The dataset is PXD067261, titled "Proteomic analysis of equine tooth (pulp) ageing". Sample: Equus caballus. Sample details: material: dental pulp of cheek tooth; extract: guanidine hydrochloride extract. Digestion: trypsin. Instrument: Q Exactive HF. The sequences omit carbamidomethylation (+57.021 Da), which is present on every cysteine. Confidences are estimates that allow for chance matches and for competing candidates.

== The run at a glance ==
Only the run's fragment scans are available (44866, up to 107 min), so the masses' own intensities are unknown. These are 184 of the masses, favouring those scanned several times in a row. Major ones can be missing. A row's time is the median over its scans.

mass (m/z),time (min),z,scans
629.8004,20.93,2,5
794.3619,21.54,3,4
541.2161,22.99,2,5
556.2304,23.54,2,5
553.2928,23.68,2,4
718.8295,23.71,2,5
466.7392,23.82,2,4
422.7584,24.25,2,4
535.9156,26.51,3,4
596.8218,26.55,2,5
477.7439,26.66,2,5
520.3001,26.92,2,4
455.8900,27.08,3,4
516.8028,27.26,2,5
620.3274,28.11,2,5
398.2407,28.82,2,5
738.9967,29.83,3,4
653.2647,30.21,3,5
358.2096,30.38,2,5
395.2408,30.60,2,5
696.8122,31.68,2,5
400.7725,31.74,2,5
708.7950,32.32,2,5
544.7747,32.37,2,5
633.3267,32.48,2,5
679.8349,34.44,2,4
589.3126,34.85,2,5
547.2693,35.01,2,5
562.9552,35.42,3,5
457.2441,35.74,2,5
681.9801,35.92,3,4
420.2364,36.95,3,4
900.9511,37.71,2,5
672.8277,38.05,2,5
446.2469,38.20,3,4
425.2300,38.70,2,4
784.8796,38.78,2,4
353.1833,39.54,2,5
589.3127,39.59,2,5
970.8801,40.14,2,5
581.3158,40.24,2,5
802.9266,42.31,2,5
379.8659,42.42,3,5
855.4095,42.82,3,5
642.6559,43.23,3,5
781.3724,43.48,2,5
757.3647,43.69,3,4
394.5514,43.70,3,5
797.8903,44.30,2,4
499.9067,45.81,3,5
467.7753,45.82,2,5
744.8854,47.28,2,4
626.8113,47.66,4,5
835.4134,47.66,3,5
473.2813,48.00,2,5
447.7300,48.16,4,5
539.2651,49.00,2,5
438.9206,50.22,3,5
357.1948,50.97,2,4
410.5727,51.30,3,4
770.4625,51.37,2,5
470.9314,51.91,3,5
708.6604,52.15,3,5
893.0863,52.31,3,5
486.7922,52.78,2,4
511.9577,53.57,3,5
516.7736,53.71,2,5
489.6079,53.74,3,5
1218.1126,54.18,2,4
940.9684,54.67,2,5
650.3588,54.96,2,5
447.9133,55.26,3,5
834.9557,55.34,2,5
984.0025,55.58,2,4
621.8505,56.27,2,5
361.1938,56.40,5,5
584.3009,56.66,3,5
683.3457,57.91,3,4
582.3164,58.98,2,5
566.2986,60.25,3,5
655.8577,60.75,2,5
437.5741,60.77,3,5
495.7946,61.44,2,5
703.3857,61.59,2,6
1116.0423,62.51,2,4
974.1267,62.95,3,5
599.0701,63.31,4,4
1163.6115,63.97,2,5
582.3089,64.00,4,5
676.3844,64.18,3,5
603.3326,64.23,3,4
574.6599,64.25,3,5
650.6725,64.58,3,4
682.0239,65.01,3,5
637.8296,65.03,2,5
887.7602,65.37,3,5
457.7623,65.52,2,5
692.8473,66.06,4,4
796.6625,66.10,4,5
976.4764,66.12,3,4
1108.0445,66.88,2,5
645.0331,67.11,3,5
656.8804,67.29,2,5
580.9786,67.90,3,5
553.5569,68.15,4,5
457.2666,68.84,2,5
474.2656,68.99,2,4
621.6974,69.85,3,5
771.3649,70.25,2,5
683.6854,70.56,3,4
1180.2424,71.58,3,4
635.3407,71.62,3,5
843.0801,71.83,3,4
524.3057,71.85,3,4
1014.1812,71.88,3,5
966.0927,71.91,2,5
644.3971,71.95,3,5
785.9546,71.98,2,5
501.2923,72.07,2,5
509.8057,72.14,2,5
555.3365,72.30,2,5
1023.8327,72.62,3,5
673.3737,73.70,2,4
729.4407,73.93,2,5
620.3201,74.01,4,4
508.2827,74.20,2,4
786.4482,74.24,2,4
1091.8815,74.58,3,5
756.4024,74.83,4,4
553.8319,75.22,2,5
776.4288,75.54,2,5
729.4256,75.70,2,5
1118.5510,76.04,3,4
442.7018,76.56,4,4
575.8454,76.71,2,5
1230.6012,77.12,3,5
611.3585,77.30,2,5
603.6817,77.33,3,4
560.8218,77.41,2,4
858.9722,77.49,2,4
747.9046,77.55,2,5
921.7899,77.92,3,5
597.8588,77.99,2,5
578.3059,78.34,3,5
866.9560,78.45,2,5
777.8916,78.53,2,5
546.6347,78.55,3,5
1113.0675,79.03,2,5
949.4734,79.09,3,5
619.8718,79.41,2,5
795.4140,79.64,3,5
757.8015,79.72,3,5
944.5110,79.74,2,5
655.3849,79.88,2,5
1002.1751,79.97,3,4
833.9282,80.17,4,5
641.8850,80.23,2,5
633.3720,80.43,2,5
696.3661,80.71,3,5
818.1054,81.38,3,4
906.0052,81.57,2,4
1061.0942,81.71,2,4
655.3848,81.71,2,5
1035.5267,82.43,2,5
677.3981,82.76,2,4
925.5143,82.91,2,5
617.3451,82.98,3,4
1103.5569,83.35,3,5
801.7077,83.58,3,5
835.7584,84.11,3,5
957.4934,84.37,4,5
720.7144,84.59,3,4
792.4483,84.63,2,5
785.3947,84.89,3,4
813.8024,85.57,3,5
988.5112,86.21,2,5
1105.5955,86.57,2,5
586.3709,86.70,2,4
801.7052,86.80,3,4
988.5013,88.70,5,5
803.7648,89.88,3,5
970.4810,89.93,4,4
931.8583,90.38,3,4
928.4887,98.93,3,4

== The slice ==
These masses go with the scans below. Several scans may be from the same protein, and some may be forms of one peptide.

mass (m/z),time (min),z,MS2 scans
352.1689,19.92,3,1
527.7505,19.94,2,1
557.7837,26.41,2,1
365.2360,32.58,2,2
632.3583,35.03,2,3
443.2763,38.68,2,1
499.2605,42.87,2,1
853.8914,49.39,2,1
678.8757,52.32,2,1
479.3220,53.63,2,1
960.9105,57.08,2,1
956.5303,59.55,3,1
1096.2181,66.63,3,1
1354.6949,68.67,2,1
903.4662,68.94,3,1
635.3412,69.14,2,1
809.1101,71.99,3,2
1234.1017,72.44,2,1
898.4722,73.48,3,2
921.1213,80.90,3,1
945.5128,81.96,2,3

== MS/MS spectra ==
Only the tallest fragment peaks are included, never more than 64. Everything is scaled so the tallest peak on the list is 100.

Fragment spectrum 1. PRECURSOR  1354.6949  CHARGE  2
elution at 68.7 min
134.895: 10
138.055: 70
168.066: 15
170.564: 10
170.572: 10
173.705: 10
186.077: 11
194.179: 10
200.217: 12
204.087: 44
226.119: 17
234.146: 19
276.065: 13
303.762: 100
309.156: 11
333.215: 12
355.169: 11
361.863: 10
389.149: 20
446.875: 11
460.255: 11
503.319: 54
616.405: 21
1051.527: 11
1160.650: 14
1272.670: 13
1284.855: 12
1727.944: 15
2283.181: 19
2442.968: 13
Best match: ICDFGSVSNPQTIQESTGGIIGLVSK via the M+1 peak [90%]
Ion assignments: 234.146 [y2]; 333.215 [y3]; 389.149 [b3]; 503.319 [y5]; 616.405 [y6]; 1160.650 [y12]; 1727.944 [y17]

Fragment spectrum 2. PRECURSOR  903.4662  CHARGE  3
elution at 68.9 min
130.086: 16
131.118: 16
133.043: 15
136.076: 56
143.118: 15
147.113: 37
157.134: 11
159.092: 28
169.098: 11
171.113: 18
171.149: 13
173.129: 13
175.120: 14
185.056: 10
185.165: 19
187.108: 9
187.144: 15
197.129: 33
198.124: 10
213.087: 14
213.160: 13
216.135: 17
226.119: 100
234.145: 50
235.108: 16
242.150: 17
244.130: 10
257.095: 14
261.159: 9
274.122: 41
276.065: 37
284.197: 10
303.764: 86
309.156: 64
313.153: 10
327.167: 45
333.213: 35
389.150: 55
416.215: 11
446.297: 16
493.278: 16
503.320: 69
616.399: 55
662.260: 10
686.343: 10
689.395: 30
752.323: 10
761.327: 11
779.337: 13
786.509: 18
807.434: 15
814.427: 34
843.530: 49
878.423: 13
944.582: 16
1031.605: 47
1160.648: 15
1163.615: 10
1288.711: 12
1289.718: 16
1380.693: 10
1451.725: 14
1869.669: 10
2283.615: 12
Best match: ICDFGSVSNPQTIQESTGGIIGLVSK via the M+1 peak [98%]
Ion assignments: 130.086 [y1-NH3]; 133.043 [C(cam) immonium]; 147.113 [y1]; 216.135 [y2-H2O]; 226.119 [internal-GSV-H2O]; 234.145 [y2]; 244.130 [internal-GSV]; 274.122 [b2]; 284.197 [internal-GII]; 309.156 [internal-PQT-H2O]; 327.167 [internal-PQT]; 333.213 [y3]; 389.150 [b3]; 446.297 [y4]; 503.320 [y5]; 616.399 [y6]; 662.260 [b6-H2O]; 761.327 [b7-H2O]; 779.337 [b7]; 786.509 [y8]; 807.434 [y16-NH3++]; 843.530 [y9]; 944.582 [y10]; 1031.605 [y11]; 1160.648 [y12]; 1288.711 [y13]; 1289.718 [y13 isotope]

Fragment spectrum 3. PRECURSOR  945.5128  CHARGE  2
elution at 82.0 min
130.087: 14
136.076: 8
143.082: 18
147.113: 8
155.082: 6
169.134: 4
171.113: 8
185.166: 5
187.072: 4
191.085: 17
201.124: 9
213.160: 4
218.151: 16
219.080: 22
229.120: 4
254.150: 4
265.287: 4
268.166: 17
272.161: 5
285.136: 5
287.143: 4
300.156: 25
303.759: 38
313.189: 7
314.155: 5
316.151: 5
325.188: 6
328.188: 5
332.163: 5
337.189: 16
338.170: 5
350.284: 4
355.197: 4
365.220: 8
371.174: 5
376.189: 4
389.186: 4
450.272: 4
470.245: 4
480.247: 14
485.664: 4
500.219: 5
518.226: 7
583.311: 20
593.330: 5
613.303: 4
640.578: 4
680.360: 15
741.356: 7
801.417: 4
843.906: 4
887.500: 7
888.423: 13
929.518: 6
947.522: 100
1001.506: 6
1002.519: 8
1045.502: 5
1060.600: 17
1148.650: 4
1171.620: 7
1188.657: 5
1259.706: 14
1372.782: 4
Best match: SMLGELAQIPGLSLDFAK [99%]
Ion assignments: 130.087 [y1-NH3]; 147.113 [y1]; 155.082 [internal-PG]; 171.113 [internal-LG]; 187.072 [internal-GE]; 191.085 [a2]; 201.124 [y2-NH3]; 218.151 [y2]; 219.080 [b2]; 229.120 [internal-LD]; 268.166 [internal-IPG]; 300.156 [internal-LGE]; 313.189 [internal-LAQ]; 314.155 [b3-H2O]; 316.151 [internal-SLD]; 332.163 [b3]; 355.197 [internal-PGLS]; 365.220 [y3]; 371.174 [b4-H2O]; 376.189 [internal-LDF]; 389.186 [b4]; 480.247 [y4]; 500.219 [b5-H2O]; 518.226 [b5]; 583.311 [internal-PGLSLD]; 593.330 [y5]; 613.303 [b6-H2O]; 680.360 [y6]; 929.518 [y9-H2O]; 947.522 [y9]; 1060.600 [y10]; 1171.620 [y11-NH3]; 1188.657 [y11]; 1259.706 [y12]; 1372.782 [y13]

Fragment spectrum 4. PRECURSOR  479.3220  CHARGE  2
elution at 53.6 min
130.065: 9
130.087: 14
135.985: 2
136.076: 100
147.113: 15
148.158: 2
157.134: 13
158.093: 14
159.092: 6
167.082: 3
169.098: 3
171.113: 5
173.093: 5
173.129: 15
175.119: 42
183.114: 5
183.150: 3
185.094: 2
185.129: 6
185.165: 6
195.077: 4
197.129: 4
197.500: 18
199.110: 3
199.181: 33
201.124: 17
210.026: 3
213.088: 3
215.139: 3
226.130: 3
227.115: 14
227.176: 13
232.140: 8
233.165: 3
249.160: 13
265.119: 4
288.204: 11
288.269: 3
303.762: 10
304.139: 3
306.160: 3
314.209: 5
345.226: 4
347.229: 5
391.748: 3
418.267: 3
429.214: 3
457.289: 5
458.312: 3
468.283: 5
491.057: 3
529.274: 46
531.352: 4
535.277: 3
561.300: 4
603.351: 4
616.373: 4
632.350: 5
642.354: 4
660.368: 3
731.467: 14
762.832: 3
Best match: LLSILATVK [99%]
Ion assignments: 130.087 [y1-NH3]; 147.113 [y1]; 199.181 [a2]; 201.124 [y4-NH3++]; 227.176 [b2]; 314.209 [b3]; 347.229 [y3]; 418.267 [y4]; 531.352 [y5]; 731.467 [y7]

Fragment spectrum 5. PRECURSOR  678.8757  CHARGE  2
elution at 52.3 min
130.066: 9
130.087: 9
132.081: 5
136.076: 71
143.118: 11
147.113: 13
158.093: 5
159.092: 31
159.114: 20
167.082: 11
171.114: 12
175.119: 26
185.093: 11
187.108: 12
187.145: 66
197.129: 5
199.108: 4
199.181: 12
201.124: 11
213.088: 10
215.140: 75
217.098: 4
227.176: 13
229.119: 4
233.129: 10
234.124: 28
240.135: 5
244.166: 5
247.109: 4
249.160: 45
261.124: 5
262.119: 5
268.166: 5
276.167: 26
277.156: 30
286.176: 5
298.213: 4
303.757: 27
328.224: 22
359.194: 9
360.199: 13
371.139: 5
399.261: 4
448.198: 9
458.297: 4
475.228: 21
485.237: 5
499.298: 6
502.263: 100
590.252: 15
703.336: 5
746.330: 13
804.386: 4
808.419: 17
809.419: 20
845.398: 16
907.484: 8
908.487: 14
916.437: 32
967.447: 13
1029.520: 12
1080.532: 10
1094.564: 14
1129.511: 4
Best match: TLLLAVEDPETR [99%]
Ion assignments: 158.093 [y1-NH3]; 175.119 [y1]; 187.145 [a2]; 197.129 [b2-H2O]; 215.140 [b2]; 276.167 [y2]; 298.213 [internal-LLA]; 328.224 [b3]; 485.237 [y4-NH3]; 502.263 [y4]; 746.330 [y6]; 845.398 [y7]; 916.437 [y8]; 1029.520 [y9]

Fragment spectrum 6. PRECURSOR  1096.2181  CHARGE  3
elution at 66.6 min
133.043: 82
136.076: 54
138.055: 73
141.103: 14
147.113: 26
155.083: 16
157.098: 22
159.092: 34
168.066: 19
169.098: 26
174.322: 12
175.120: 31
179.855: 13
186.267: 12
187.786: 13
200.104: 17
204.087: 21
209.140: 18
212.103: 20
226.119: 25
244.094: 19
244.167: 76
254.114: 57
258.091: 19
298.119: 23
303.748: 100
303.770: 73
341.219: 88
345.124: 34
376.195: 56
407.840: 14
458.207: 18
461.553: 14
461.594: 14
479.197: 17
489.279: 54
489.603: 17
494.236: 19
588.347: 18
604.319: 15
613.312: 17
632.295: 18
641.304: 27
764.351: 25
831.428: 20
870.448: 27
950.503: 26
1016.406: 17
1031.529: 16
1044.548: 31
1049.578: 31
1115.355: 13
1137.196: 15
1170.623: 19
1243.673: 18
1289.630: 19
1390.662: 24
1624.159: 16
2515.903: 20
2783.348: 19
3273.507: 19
Best match: LNEHFPLVVWQTGSGTQTNMNVNEVISNR via the M+2 peak [90%]
Ion assignments: 159.092 [W immonium]; 175.120 [y1]; 376.195 [y3]; 489.279 [y4]; 494.236 [b4]; 588.347 [y5]; 613.312 [a5]; 641.304 [b5]; 831.428 [y7]; 950.503 [b8]; 1044.548 [y9]; 1049.578 [b9]; 1289.630 [y11]; 1390.662 [y12]

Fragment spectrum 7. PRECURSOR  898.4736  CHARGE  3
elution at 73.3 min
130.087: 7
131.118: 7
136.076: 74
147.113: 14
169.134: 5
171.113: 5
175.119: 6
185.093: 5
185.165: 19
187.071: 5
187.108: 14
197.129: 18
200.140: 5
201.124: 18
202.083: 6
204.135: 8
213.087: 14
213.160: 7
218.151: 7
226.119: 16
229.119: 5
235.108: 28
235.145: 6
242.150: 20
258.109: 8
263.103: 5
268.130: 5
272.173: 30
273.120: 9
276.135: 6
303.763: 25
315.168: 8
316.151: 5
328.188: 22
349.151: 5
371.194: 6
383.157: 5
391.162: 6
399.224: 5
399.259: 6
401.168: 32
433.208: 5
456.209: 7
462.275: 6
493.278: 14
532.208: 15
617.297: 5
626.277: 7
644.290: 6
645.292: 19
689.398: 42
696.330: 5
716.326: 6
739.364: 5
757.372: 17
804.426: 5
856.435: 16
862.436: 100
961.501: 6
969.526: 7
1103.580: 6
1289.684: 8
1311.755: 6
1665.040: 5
Best match: IQETGDIVISNAYVDLVPTSDMLAK via the M+1 peak [85%]
Ion assignments: 130.087 [y1-NH3]; 136.076 [Y immonium]; 147.113 [y1]; 200.140 [y2-H2O]; 201.124 [y2-NH3]; 218.151 [y2]; 242.150 [b2]; 273.120 [internal-SNA]; 315.168 [internal-ISN]; 328.188 [internal-DIV]; 349.151 [internal-NAY]; 371.194 [b3]; 401.168 [internal-PTSD]; 462.275 [y4]; 532.208 [internal-PTSDM]; 626.277 [b6-H2O]; 644.290 [b6]; 645.292 [internal-PTSDML]; 739.364 [b7-H2O]; 757.372 [b7]; 856.435 [b8]; 862.436 [y8]; 961.501 [y9]; 969.526 [b9]

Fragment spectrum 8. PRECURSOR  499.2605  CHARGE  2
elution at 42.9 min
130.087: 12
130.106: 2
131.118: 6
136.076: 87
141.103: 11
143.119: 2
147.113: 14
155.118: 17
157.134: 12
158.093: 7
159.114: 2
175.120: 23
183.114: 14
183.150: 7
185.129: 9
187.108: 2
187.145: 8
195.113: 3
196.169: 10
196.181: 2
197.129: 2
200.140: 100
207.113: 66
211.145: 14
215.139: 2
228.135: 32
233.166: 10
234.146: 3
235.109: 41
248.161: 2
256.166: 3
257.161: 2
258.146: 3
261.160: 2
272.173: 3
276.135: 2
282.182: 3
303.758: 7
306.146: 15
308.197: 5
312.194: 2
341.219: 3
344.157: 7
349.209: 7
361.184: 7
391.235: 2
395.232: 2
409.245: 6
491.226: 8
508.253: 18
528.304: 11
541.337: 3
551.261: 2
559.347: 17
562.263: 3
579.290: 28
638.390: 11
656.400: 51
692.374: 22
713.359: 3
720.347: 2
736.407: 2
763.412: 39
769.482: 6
Best match: AYALAFGER [99%]
Ion assignments: 136.076 [Y immonium]; 157.134 [internal-AL-CO]; 158.093 [y1-NH3]; 175.120 [y1]; 185.129 [internal-AL]; 207.113 [a2]; 235.109 [b2]; 256.166 [internal-ALA]; 276.135 [internal-AFG]; 306.146 [b3]; 344.157 [y3-NH3]; 361.184 [y3]; 491.226 [y4-NH3]; 508.253 [y4]; 562.263 [y5-NH3]; 579.290 [y5]; 692.374 [y6]; 763.412 [y7]

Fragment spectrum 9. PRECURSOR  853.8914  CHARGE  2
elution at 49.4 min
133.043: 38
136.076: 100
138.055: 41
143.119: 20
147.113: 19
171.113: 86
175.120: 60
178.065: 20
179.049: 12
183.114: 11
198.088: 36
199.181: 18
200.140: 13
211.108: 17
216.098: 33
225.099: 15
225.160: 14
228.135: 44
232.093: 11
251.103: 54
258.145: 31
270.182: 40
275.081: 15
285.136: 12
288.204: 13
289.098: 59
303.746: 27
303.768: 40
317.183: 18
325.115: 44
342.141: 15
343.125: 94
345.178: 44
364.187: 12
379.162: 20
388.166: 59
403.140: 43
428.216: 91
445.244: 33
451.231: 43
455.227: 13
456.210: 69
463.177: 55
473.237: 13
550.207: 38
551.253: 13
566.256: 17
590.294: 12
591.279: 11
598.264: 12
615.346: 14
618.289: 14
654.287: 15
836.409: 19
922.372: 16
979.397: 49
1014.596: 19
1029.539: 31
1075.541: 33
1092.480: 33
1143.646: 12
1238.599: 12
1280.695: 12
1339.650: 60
Best match: LNCQVIGASVDSHFC [99%]
Ion assignments: 133.043 [C(cam) immonium]; 179.049 [y1]; 200.140 [a2]; 211.108 [b2-NH3]; 228.135 [b2]; 388.166 [b3]; 463.177 [y3]; 550.207 [y4]; 598.264 [b5-NH3]; 922.372 [y8]; 979.397 [y9]; 1092.480 [y10]

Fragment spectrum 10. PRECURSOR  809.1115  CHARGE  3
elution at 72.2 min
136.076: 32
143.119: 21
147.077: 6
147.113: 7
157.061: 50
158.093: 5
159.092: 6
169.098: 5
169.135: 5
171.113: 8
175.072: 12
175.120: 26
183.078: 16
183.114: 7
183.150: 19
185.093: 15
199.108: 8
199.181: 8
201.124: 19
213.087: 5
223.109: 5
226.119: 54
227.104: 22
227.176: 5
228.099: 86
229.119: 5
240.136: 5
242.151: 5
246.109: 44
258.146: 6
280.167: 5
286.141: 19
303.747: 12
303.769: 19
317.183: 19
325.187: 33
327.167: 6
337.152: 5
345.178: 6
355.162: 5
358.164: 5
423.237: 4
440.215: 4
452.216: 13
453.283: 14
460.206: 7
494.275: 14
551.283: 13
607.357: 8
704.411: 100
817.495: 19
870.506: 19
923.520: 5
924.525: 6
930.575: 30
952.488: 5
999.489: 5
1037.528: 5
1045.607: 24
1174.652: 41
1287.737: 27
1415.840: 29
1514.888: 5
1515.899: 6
Best match: SSAVDPEPQVKLEDILPLAFTR [90%]
Ion assignments: 143.119 [internal-AV-CO]; 147.077 [a2]; 157.061 [b2-H2O]; 158.093 [y1-NH3]; 171.113 [internal-AV]; 175.072 [b2]; 175.120 [y1]; 185.093 [internal-DP-CO]; 199.108 [internal-PE-CO]; 199.181 [internal-IL-CO]; 201.124 [internal-DI-CO]; 213.087 [internal-DP]; 226.119 [internal-PQ]; 227.104 [internal-PE]; 227.176 [internal-IL]; 228.099 [b3-H2O]; 229.119 [internal-DI]; 240.136 [internal-SAV-H2O]; 246.109 [b3]; 258.146 [internal-SAV]; 286.141 [internal-AVD]; 317.183 [a4]; 325.187 [internal-PQV]; 327.167 [b4-H2O]; 337.152 [internal-EPQ-H2O]; 345.178 [b4]; 355.162 [internal-EPQ]; 358.164 [internal-LED]; 423.237 [y3]; 452.216 [internal-PEPQ]; 453.283 [internal-PQVK]; 460.206 [b5]; 494.275 [y4]; 551.283 [internal-PEPQV]; 607.357 [y5]; 704.411 [y6]; 817.495 [y7]; 870.506 [y15++]; 930.575 [y8]; 1045.607 [y9]; 1174.652 [y10]; 1287.737 [y11]; 1415.840 [y12]; 1514.888 [y13]; 1515.899 [y13 isotope]

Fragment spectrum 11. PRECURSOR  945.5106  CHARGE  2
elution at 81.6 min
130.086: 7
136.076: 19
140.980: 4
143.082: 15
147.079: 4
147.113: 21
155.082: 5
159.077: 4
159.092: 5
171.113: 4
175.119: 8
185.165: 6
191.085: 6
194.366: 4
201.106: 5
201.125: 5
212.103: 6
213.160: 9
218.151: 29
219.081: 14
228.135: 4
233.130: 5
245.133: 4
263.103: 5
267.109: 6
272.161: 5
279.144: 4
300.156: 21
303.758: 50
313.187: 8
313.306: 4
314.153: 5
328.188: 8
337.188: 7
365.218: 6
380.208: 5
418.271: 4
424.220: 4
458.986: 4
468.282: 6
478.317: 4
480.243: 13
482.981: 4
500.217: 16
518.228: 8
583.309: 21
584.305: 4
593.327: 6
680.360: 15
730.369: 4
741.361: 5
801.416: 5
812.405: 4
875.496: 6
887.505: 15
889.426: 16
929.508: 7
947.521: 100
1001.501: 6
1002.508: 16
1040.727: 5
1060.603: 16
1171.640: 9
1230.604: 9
The same precursor as scan 3 and at about the same time. The peaks in common include that scan's y1, y2, y3, y4, y5, y6, y9 and y10.
Best match: SMLGELAQIPGLSLDFAK [99%]
Ion assignments: 130.086 [y1-NH3]; 147.113 [y1]; 155.082 [internal-PG]; 171.113 [internal-LG]; 191.085 [a2]; 201.125 [y2-NH3]; 218.151 [y2]; 219.081 [b2]; 245.133 [internal-ML]; 263.103 [internal-DF]; 300.156 [internal-LGE]; 313.187 [internal-LAQ]; 314.153 [b3-H2O]; 365.218 [y3]; 468.282 [internal-PGLSL]; 480.243 [y4]; 500.217 [b5-H2O]; 518.228 [b5]; 583.309 [internal-PGLSLD]; 593.327 [y5]; 680.360 [y6]; 812.405 [b8-H2O]; 929.508 [y9-H2O]; 947.521 [y9]; 1060.603 [y10]; 1171.640 [y11-NH3]

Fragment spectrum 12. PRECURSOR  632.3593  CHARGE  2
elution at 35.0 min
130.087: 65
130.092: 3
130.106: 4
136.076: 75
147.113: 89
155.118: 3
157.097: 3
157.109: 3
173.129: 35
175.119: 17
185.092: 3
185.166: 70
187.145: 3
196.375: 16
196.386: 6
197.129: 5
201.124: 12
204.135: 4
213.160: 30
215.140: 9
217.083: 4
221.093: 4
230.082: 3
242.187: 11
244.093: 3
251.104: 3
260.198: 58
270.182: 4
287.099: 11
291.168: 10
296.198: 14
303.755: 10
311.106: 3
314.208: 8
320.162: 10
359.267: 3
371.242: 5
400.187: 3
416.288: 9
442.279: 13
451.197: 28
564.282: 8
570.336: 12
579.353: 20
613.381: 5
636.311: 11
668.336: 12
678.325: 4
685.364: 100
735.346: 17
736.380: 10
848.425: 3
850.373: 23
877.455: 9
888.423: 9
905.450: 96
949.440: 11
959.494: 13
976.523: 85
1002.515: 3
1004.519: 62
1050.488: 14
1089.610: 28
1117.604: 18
Best match: RTIAQDYGVLK [99%]
Ion assignments: 130.087 [y1-NH3]; 136.076 [Y immonium]; 147.113 [y1]; 157.097 [internal-GV]; 187.145 [internal-TI-CO]; 197.129 [internal-TI-H2O]; 215.140 [internal-TI]; 221.093 [internal-YG]; 242.187 [y2-H2O]; 244.093 [internal-QD]; 260.198 [y2]; 270.182 [internal-GVL]; 320.162 [internal-YGV]; 359.267 [y3]; 371.242 [b3]; 416.288 [y4]; 442.279 [b4]; 570.336 [b5]; 579.353 [y5]; 668.336 [b6-NH3]; 685.364 [b6]; 848.425 [b7]; 877.455 [a8]; 888.423 [b8-NH3]; 905.450 [b8]; 976.523 [a9]; 1004.519 [b9]; 1089.610 [a10]; 1117.604 [b10]
Likely co-fragmented peptide: VITVDGNICSGK (2+), giving 204.135 [y2]; 213.160 [b2]; 291.168 [y3]; 314.208 [b3]; 451.197 [y4]; 564.282 [y5]; 678.325 [y6]; 735.346 [y7]; 850.373 [y8]; 949.440 [y9]; 1050.488 [y10]

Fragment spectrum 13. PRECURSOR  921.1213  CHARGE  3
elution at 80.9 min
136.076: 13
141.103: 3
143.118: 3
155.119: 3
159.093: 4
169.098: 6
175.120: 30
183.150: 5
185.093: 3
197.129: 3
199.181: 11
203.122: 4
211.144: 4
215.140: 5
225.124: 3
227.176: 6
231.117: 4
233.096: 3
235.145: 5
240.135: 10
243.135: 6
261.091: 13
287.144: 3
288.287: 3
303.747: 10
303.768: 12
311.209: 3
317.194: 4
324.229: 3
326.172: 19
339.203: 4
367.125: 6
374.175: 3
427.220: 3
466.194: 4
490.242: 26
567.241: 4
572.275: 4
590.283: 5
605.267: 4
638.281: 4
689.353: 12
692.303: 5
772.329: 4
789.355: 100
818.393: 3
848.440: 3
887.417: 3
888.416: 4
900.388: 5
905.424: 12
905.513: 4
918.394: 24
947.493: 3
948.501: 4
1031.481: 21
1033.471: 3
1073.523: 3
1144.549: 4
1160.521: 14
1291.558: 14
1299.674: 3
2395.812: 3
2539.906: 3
Best match: LLPLDTYVESPAAVMELEPSDWER via the M+1 peak [99%]
Ion assignments: 136.076 [Y immonium]; 141.103 [internal-PA-CO]; 159.093 [W immonium]; 169.098 [internal-PA]; 175.120 [y1]; 183.150 [internal-LP-CO]; 185.093 [internal-SP]; 199.181 [a2]; 203.122 [internal-VM-CO]; 211.144 [internal-LP]; 215.140 [internal-EL-CO]; 225.124 [internal-EL-H2O]; 227.176 [b2]; 231.117 [internal-VM]; 233.096 [internal-ME-CO]; 240.135 [internal-PAA]; 243.135 [internal-EL]; 261.091 [internal-ME]; 324.229 [b3]; 326.172 [internal-PLD]; 339.203 [internal-PAAV]; 374.175 [internal-MEL]; 427.220 [internal-PLDT]; 490.242 [y3]; 590.283 [internal-PLDTY]; 605.267 [y4]; 689.353 [internal-PLDTYV]; 692.303 [y5]; 772.329 [y6-NH3]; 789.355 [y6]; 900.388 [y7-H2O]; 918.394 [y7]; 1031.481 [y8]; 1160.521 [y9]; 1291.558 [y10]; 1299.674 [b12]

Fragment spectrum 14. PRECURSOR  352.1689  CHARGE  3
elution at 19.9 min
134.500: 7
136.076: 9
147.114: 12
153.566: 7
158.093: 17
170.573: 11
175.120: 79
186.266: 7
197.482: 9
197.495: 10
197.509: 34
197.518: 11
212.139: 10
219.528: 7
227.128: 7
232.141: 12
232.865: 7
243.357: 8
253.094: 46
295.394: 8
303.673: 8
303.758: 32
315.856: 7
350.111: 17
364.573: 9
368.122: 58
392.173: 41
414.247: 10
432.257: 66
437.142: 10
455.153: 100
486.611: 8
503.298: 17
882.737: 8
Best match: DHDSPAGSIR [99%]
Ion assignments: 158.093 [y1-NH3]; 175.120 [y1]; 253.094 [b2]; 350.111 [b3-H2O]; 368.122 [b3]; 414.247 [y4-H2O]; 432.257 [y4]; 437.142 [b4-H2O]; 455.153 [b4]; 503.298 [y5]

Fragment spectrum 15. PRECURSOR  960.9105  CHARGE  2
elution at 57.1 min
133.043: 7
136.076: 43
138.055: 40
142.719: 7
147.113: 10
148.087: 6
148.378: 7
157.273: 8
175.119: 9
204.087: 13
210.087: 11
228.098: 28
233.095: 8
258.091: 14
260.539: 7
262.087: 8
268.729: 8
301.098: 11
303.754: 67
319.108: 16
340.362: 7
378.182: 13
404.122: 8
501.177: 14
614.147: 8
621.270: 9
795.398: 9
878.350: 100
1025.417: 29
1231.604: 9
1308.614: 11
Best match: GCTMYVALFPCNECAK [90%]
Ion assignments: 133.043 [C(cam) immonium]; 136.076 [Y immonium]; 147.113 [y1]; 233.095 [internal-TM]; 258.091 [internal-PC]; 262.087 [internal-CT]; 301.098 [b3-H2O]; 319.108 [b3]; 378.182 [y3]; 404.122 [internal-CNE]; 501.177 [internal-PCNE]; 621.270 [y5]; 878.350 [y7]; 1025.417 [y8]; 1308.614 [y11]

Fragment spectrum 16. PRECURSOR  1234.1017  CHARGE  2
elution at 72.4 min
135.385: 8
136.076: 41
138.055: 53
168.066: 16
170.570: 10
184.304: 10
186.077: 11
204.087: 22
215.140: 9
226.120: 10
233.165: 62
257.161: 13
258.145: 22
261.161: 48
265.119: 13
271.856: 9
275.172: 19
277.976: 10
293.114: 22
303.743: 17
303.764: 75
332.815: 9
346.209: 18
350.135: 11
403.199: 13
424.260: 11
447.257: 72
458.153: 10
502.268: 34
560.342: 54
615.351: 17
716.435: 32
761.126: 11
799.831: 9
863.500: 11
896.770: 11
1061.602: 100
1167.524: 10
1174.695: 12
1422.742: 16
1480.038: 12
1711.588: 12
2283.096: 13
Best match: FIYEGSSDFSCLPTFGVITAQK [90%]
Ion assignments: 136.076 [Y immonium]; 215.140 [internal-IT]; 233.165 [a2]; 257.161 [y2-H2O]; 258.145 [y2-NH3]; 261.161 [b2]; 265.119 [internal-YE-CO]; 275.172 [y2]; 293.114 [internal-YE]; 346.209 [y3]; 350.135 [internal-YEG]; 403.199 [internal-PTFG]; 447.257 [y4]; 502.268 [internal-PTFGV]; 560.342 [y5]; 615.351 [internal-PTFGVI]; 716.435 [y7]; 863.500 [y8]; 1061.602 [y10]; 1174.695 [y11]

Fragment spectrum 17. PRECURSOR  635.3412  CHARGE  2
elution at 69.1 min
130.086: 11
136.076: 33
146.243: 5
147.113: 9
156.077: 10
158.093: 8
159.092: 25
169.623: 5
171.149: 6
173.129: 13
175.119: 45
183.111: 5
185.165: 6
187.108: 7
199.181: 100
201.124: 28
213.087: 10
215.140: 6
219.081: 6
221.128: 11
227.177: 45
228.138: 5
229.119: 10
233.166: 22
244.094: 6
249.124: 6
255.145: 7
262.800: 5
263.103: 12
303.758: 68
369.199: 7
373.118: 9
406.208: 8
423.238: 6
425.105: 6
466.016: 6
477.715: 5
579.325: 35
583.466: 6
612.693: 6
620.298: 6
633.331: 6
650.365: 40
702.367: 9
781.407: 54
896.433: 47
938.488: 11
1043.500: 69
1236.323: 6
Best match: LLFDMAGVTFR [99%]
Ion assignments: 158.093 [y1-NH3]; 173.129 [internal-VT-CO]; 175.119 [y1]; 199.181 [a2]; 201.124 [internal-VT]; 221.128 [internal-TF-CO]; 227.177 [b2]; 228.138 [internal-AGV]; 249.124 [internal-TF]; 263.103 [internal-FD]; 406.208 [y3-NH3]; 423.238 [y3]; 579.325 [y5]; 633.331 [y6-NH3]; 650.365 [y6]; 781.407 [y7]; 896.433 [y8]; 1043.500 [y9]

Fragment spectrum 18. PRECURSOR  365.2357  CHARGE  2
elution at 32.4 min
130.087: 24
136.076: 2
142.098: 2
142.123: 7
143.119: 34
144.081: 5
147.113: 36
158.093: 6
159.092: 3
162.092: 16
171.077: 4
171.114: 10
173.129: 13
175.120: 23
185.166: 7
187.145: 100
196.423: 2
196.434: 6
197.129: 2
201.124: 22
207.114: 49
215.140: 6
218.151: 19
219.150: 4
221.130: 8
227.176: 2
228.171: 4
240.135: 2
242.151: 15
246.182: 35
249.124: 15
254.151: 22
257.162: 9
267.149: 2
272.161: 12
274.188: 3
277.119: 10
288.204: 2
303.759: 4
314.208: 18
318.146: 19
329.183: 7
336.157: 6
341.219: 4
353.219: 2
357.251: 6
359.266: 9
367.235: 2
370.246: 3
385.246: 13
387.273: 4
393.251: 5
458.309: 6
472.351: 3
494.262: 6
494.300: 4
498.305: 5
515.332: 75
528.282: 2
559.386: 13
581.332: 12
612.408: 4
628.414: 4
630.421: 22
Best match: TLGALVR [99%]
Ion assignments: 158.093 [y1-NH3]; 175.120 [y1]; 187.145 [a2]; 197.129 [b2-H2O]; 215.140 [b2]; 242.151 [internal-LGA]; 254.151 [b3-H2O]; 257.162 [y2-NH3]; 272.161 [b3]; 274.188 [y2]; 341.219 [internal-GALV]; 370.246 [y3-NH3]; 387.273 [y3]; 458.309 [y4]; 498.305 [y5-NH3]; 515.332 [y5]; 628.414 [y6]
Likely co-fragmented peptide: VASLLVK (2+), giving 147.113 [y1]; 171.114 [b2]; 246.182 [y2]; 359.266 [y3]; 472.351 [y4]; 559.386 [y5]; 630.421 [y6]

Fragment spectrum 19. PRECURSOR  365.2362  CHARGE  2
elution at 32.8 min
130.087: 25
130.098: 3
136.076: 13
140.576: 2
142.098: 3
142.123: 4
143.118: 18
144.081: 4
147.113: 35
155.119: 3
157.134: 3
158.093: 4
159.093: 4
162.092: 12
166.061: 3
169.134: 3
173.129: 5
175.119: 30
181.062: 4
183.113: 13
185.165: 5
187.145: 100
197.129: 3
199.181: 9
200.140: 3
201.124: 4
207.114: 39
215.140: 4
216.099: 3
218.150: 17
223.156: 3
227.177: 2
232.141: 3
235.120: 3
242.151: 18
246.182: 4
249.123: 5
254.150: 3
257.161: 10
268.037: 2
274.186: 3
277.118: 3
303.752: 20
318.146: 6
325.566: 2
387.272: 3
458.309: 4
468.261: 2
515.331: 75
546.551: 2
Same precursor as scan 18 and at about the same time. Shared peaks include scan 18's b2, y1, y2, y3, y4 and y5.
Best match: TLGALVR [99%]
Ion assignments: 158.093 [y1-NH3]; 175.119 [y1]; 187.145 [a2]; 197.129 [b2-H2O]; 215.140 [b2]; 242.151 [internal-LGA]; 254.150 [b3-H2O]; 257.161 [y2-NH3]; 274.186 [y2]; 387.272 [y3]; 458.309 [y4]; 515.331 [y5]

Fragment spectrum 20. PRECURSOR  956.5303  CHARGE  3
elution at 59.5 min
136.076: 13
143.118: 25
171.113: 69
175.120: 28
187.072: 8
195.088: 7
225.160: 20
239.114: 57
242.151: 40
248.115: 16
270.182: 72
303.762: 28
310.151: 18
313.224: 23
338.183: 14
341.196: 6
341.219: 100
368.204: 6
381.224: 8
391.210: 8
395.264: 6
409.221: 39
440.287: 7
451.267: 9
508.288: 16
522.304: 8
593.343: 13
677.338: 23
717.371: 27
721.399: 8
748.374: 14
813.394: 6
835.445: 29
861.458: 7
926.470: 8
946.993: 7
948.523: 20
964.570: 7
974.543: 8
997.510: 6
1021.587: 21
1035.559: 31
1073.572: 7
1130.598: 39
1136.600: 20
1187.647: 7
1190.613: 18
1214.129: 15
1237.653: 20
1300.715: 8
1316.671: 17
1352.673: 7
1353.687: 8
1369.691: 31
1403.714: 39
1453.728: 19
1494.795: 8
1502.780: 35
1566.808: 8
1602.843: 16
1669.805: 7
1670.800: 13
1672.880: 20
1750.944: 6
Best match: VAVAVPNRPPDAILTDTTSLNQAALYR via the M+1 peak [90%]
Ion assignments: 136.076 [Y immonium]; 143.118 [a2]; 171.113 [b2]; 175.120 [y1]; 187.072 [internal-DA]; 242.151 [internal-AVA]; 270.182 [b3]; 313.224 [a4]; 338.183 [y2]; 341.219 [b4]; 368.204 [internal-PNR]; 440.287 [b5]; 451.267 [y3]; 522.304 [y4]; 593.343 [y5]; 677.338 [internal-PNRPPD]; 721.399 [y6]; 835.445 [y7]; 948.523 [y8]; 1035.559 [y9]; 1073.572 [b21++]; 1136.600 [y10]; 1187.647 [b12]; 1214.129 [y22++]; 1237.653 [y11]; 1300.715 [b13]; 1352.673 [y12]; 1353.687 [y12 isotope]; 1453.728 [y13]; 1566.808 [y14]; 1750.944 [y16]

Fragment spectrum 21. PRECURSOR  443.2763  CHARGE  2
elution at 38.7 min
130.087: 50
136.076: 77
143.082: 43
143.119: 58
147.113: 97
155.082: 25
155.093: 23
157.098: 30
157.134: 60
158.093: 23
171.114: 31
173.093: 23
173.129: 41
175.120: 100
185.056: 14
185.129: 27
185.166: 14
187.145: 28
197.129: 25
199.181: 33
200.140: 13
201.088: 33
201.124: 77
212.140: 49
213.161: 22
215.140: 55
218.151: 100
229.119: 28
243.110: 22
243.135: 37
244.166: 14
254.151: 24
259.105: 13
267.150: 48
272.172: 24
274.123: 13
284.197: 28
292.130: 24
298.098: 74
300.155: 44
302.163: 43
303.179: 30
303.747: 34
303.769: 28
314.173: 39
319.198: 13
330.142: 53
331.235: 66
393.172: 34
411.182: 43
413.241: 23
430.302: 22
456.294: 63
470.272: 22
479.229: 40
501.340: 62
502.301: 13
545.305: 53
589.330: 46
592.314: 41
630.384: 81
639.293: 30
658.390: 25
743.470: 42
Best match: AALEAVLAK [99%]
Ion assignments: 130.087 [y1-NH3]; 143.082 [b2]; 147.113 [y1]; 200.140 [y2-H2O]; 201.124 [y2-NH3]; 218.151 [y2]; 284.197 [internal-AVL]; 300.155 [internal-EAV]; 314.173 [internal-ALE]; 331.235 [y3]; 413.241 [internal-LEAV]; 430.302 [y4]; 501.340 [y5]; 630.384 [y6]; 743.470 [y7]

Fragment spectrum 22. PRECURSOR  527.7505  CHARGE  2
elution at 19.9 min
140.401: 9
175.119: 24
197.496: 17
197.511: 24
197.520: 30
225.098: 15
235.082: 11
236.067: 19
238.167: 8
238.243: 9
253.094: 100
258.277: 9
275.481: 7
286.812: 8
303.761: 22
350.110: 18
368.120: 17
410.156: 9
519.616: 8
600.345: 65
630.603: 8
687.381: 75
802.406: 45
The same neutral mass as scan 14, in a different charge state and at about the same time. Recurring here: that scan's b2, b3 and y1.
Best match: DHDSPAGSIR [90%]
Ion assignments: 175.119 [y1]; 225.098 [a2]; 235.082 [b2-H2O]; 253.094 [b2]; 350.110 [b3-H2O]; 368.120 [b3]; 600.345 [y6]; 687.381 [y7]; 802.406 [y8]

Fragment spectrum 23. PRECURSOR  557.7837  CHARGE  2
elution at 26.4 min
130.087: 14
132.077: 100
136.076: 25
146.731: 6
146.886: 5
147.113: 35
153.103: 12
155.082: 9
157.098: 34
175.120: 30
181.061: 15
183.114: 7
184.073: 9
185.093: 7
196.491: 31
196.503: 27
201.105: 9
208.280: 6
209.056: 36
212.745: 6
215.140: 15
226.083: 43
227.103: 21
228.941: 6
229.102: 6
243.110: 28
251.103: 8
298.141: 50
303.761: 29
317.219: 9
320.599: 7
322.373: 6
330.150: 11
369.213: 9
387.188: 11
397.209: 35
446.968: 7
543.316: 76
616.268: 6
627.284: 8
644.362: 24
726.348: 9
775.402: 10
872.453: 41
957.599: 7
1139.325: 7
Best match: NQPMTPEAVK [99%]
Ion assignments: 130.087 [y1-NH3]; 147.113 [y1]; 226.083 [b2-NH3]; 243.110 [b2]; 298.141 [internal-PEA]; 317.219 [y3]; 330.150 [internal-PMT]; 397.209 [internal-PEAV]; 543.316 [y5]; 627.284 [internal-PMTPEA]; 644.362 [y6]; 775.402 [y7]; 872.453 [y8]

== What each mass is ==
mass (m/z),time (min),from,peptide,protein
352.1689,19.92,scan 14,DHDSPAGSIR,ATP5IF1
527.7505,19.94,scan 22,DHDSPAGSIR,ATP5IF1
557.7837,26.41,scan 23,NQPMTPEAVK,HSD17B4
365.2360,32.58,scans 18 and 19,TLGALVR,HSD17B4
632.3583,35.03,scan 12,RTIAQDYGVLK,PRDX1
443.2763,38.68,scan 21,AALEAVLAK,FCSK
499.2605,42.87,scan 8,AYALAFGER,HSD17B4
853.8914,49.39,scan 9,LNCQVIGASVDSHFC,PRDX1
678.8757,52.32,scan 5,TLLLAVEDPETR,FCSK
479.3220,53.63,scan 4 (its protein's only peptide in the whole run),LLSILATVK,FAM20B (rests on one peptide)
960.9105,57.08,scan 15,GCTMYVALFPCNECAK,DCTD
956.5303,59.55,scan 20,VAVAVPNRPPDAILTDTTSLNQAALYR via the M+1 peak,HSD17B4
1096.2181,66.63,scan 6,LNEHFPLVVWQTGSGTQTNMNVNEVISNR via the M+2 peak,"Fumarate hydratase, mitochondrial (A0A9L0TAV2)"
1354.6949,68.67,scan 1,ICDFGSVSNPQTIQESTGGIIGLVSK via the M+1 peak,HSD17B4
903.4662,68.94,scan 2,ICDFGSVSNPQTIQESTGGIIGLVSK via the M+1 peak,HSD17B4
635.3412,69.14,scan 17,LLFDMAGVTFR,DCTD
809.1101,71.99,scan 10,SSAVDPEPQVKLEDILPLAFTR,HP1BP3
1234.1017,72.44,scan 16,FIYEGSSDFSCLPTFGVITAQK,HSD17B4
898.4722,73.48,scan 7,IQETGDIVISNAYVDLVPTSDMLAK via the M+1 peak,HSD17B4
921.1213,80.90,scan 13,LLPLDTYVESPAAVMELEPSDWER via the M+1 peak,FUOM
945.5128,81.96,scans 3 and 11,SMLGELAQIPGLSLDFAK,HSD17B4

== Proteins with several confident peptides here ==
- Scans 1, 2, 3, 7, 8, 11, 16, 18, 19, 20 and 23: 8 peptides of Peroxisomal multifunctional enzyme type 2 (HSD17B4, A0A3Q2LE65). These scans cover residues 139-147, 367-373, 376-385, 391-416, 478-517, 570-596 and 680-704 of its 826 residues.
- Scans 5 and 21: 2 peptides of L-fucose kinase (FCSK, A0A9L0RJQ5). These scans cover residues 42-53 and 1082-1090 of its 1120 residues.
- Scans 9 and 12: 2 peptides of Peroxiredoxin-1 (PRDX1, F6S6J4). These scans cover residues 69-83 and 110-120 of its 199 residues.
- Scans 15 and 17: 2 peptides of Deoxycytidylate deaminase (DCTD, A0A9L0R4B8). These scans cover residues 179-194 and 222-232 of its 257 residues.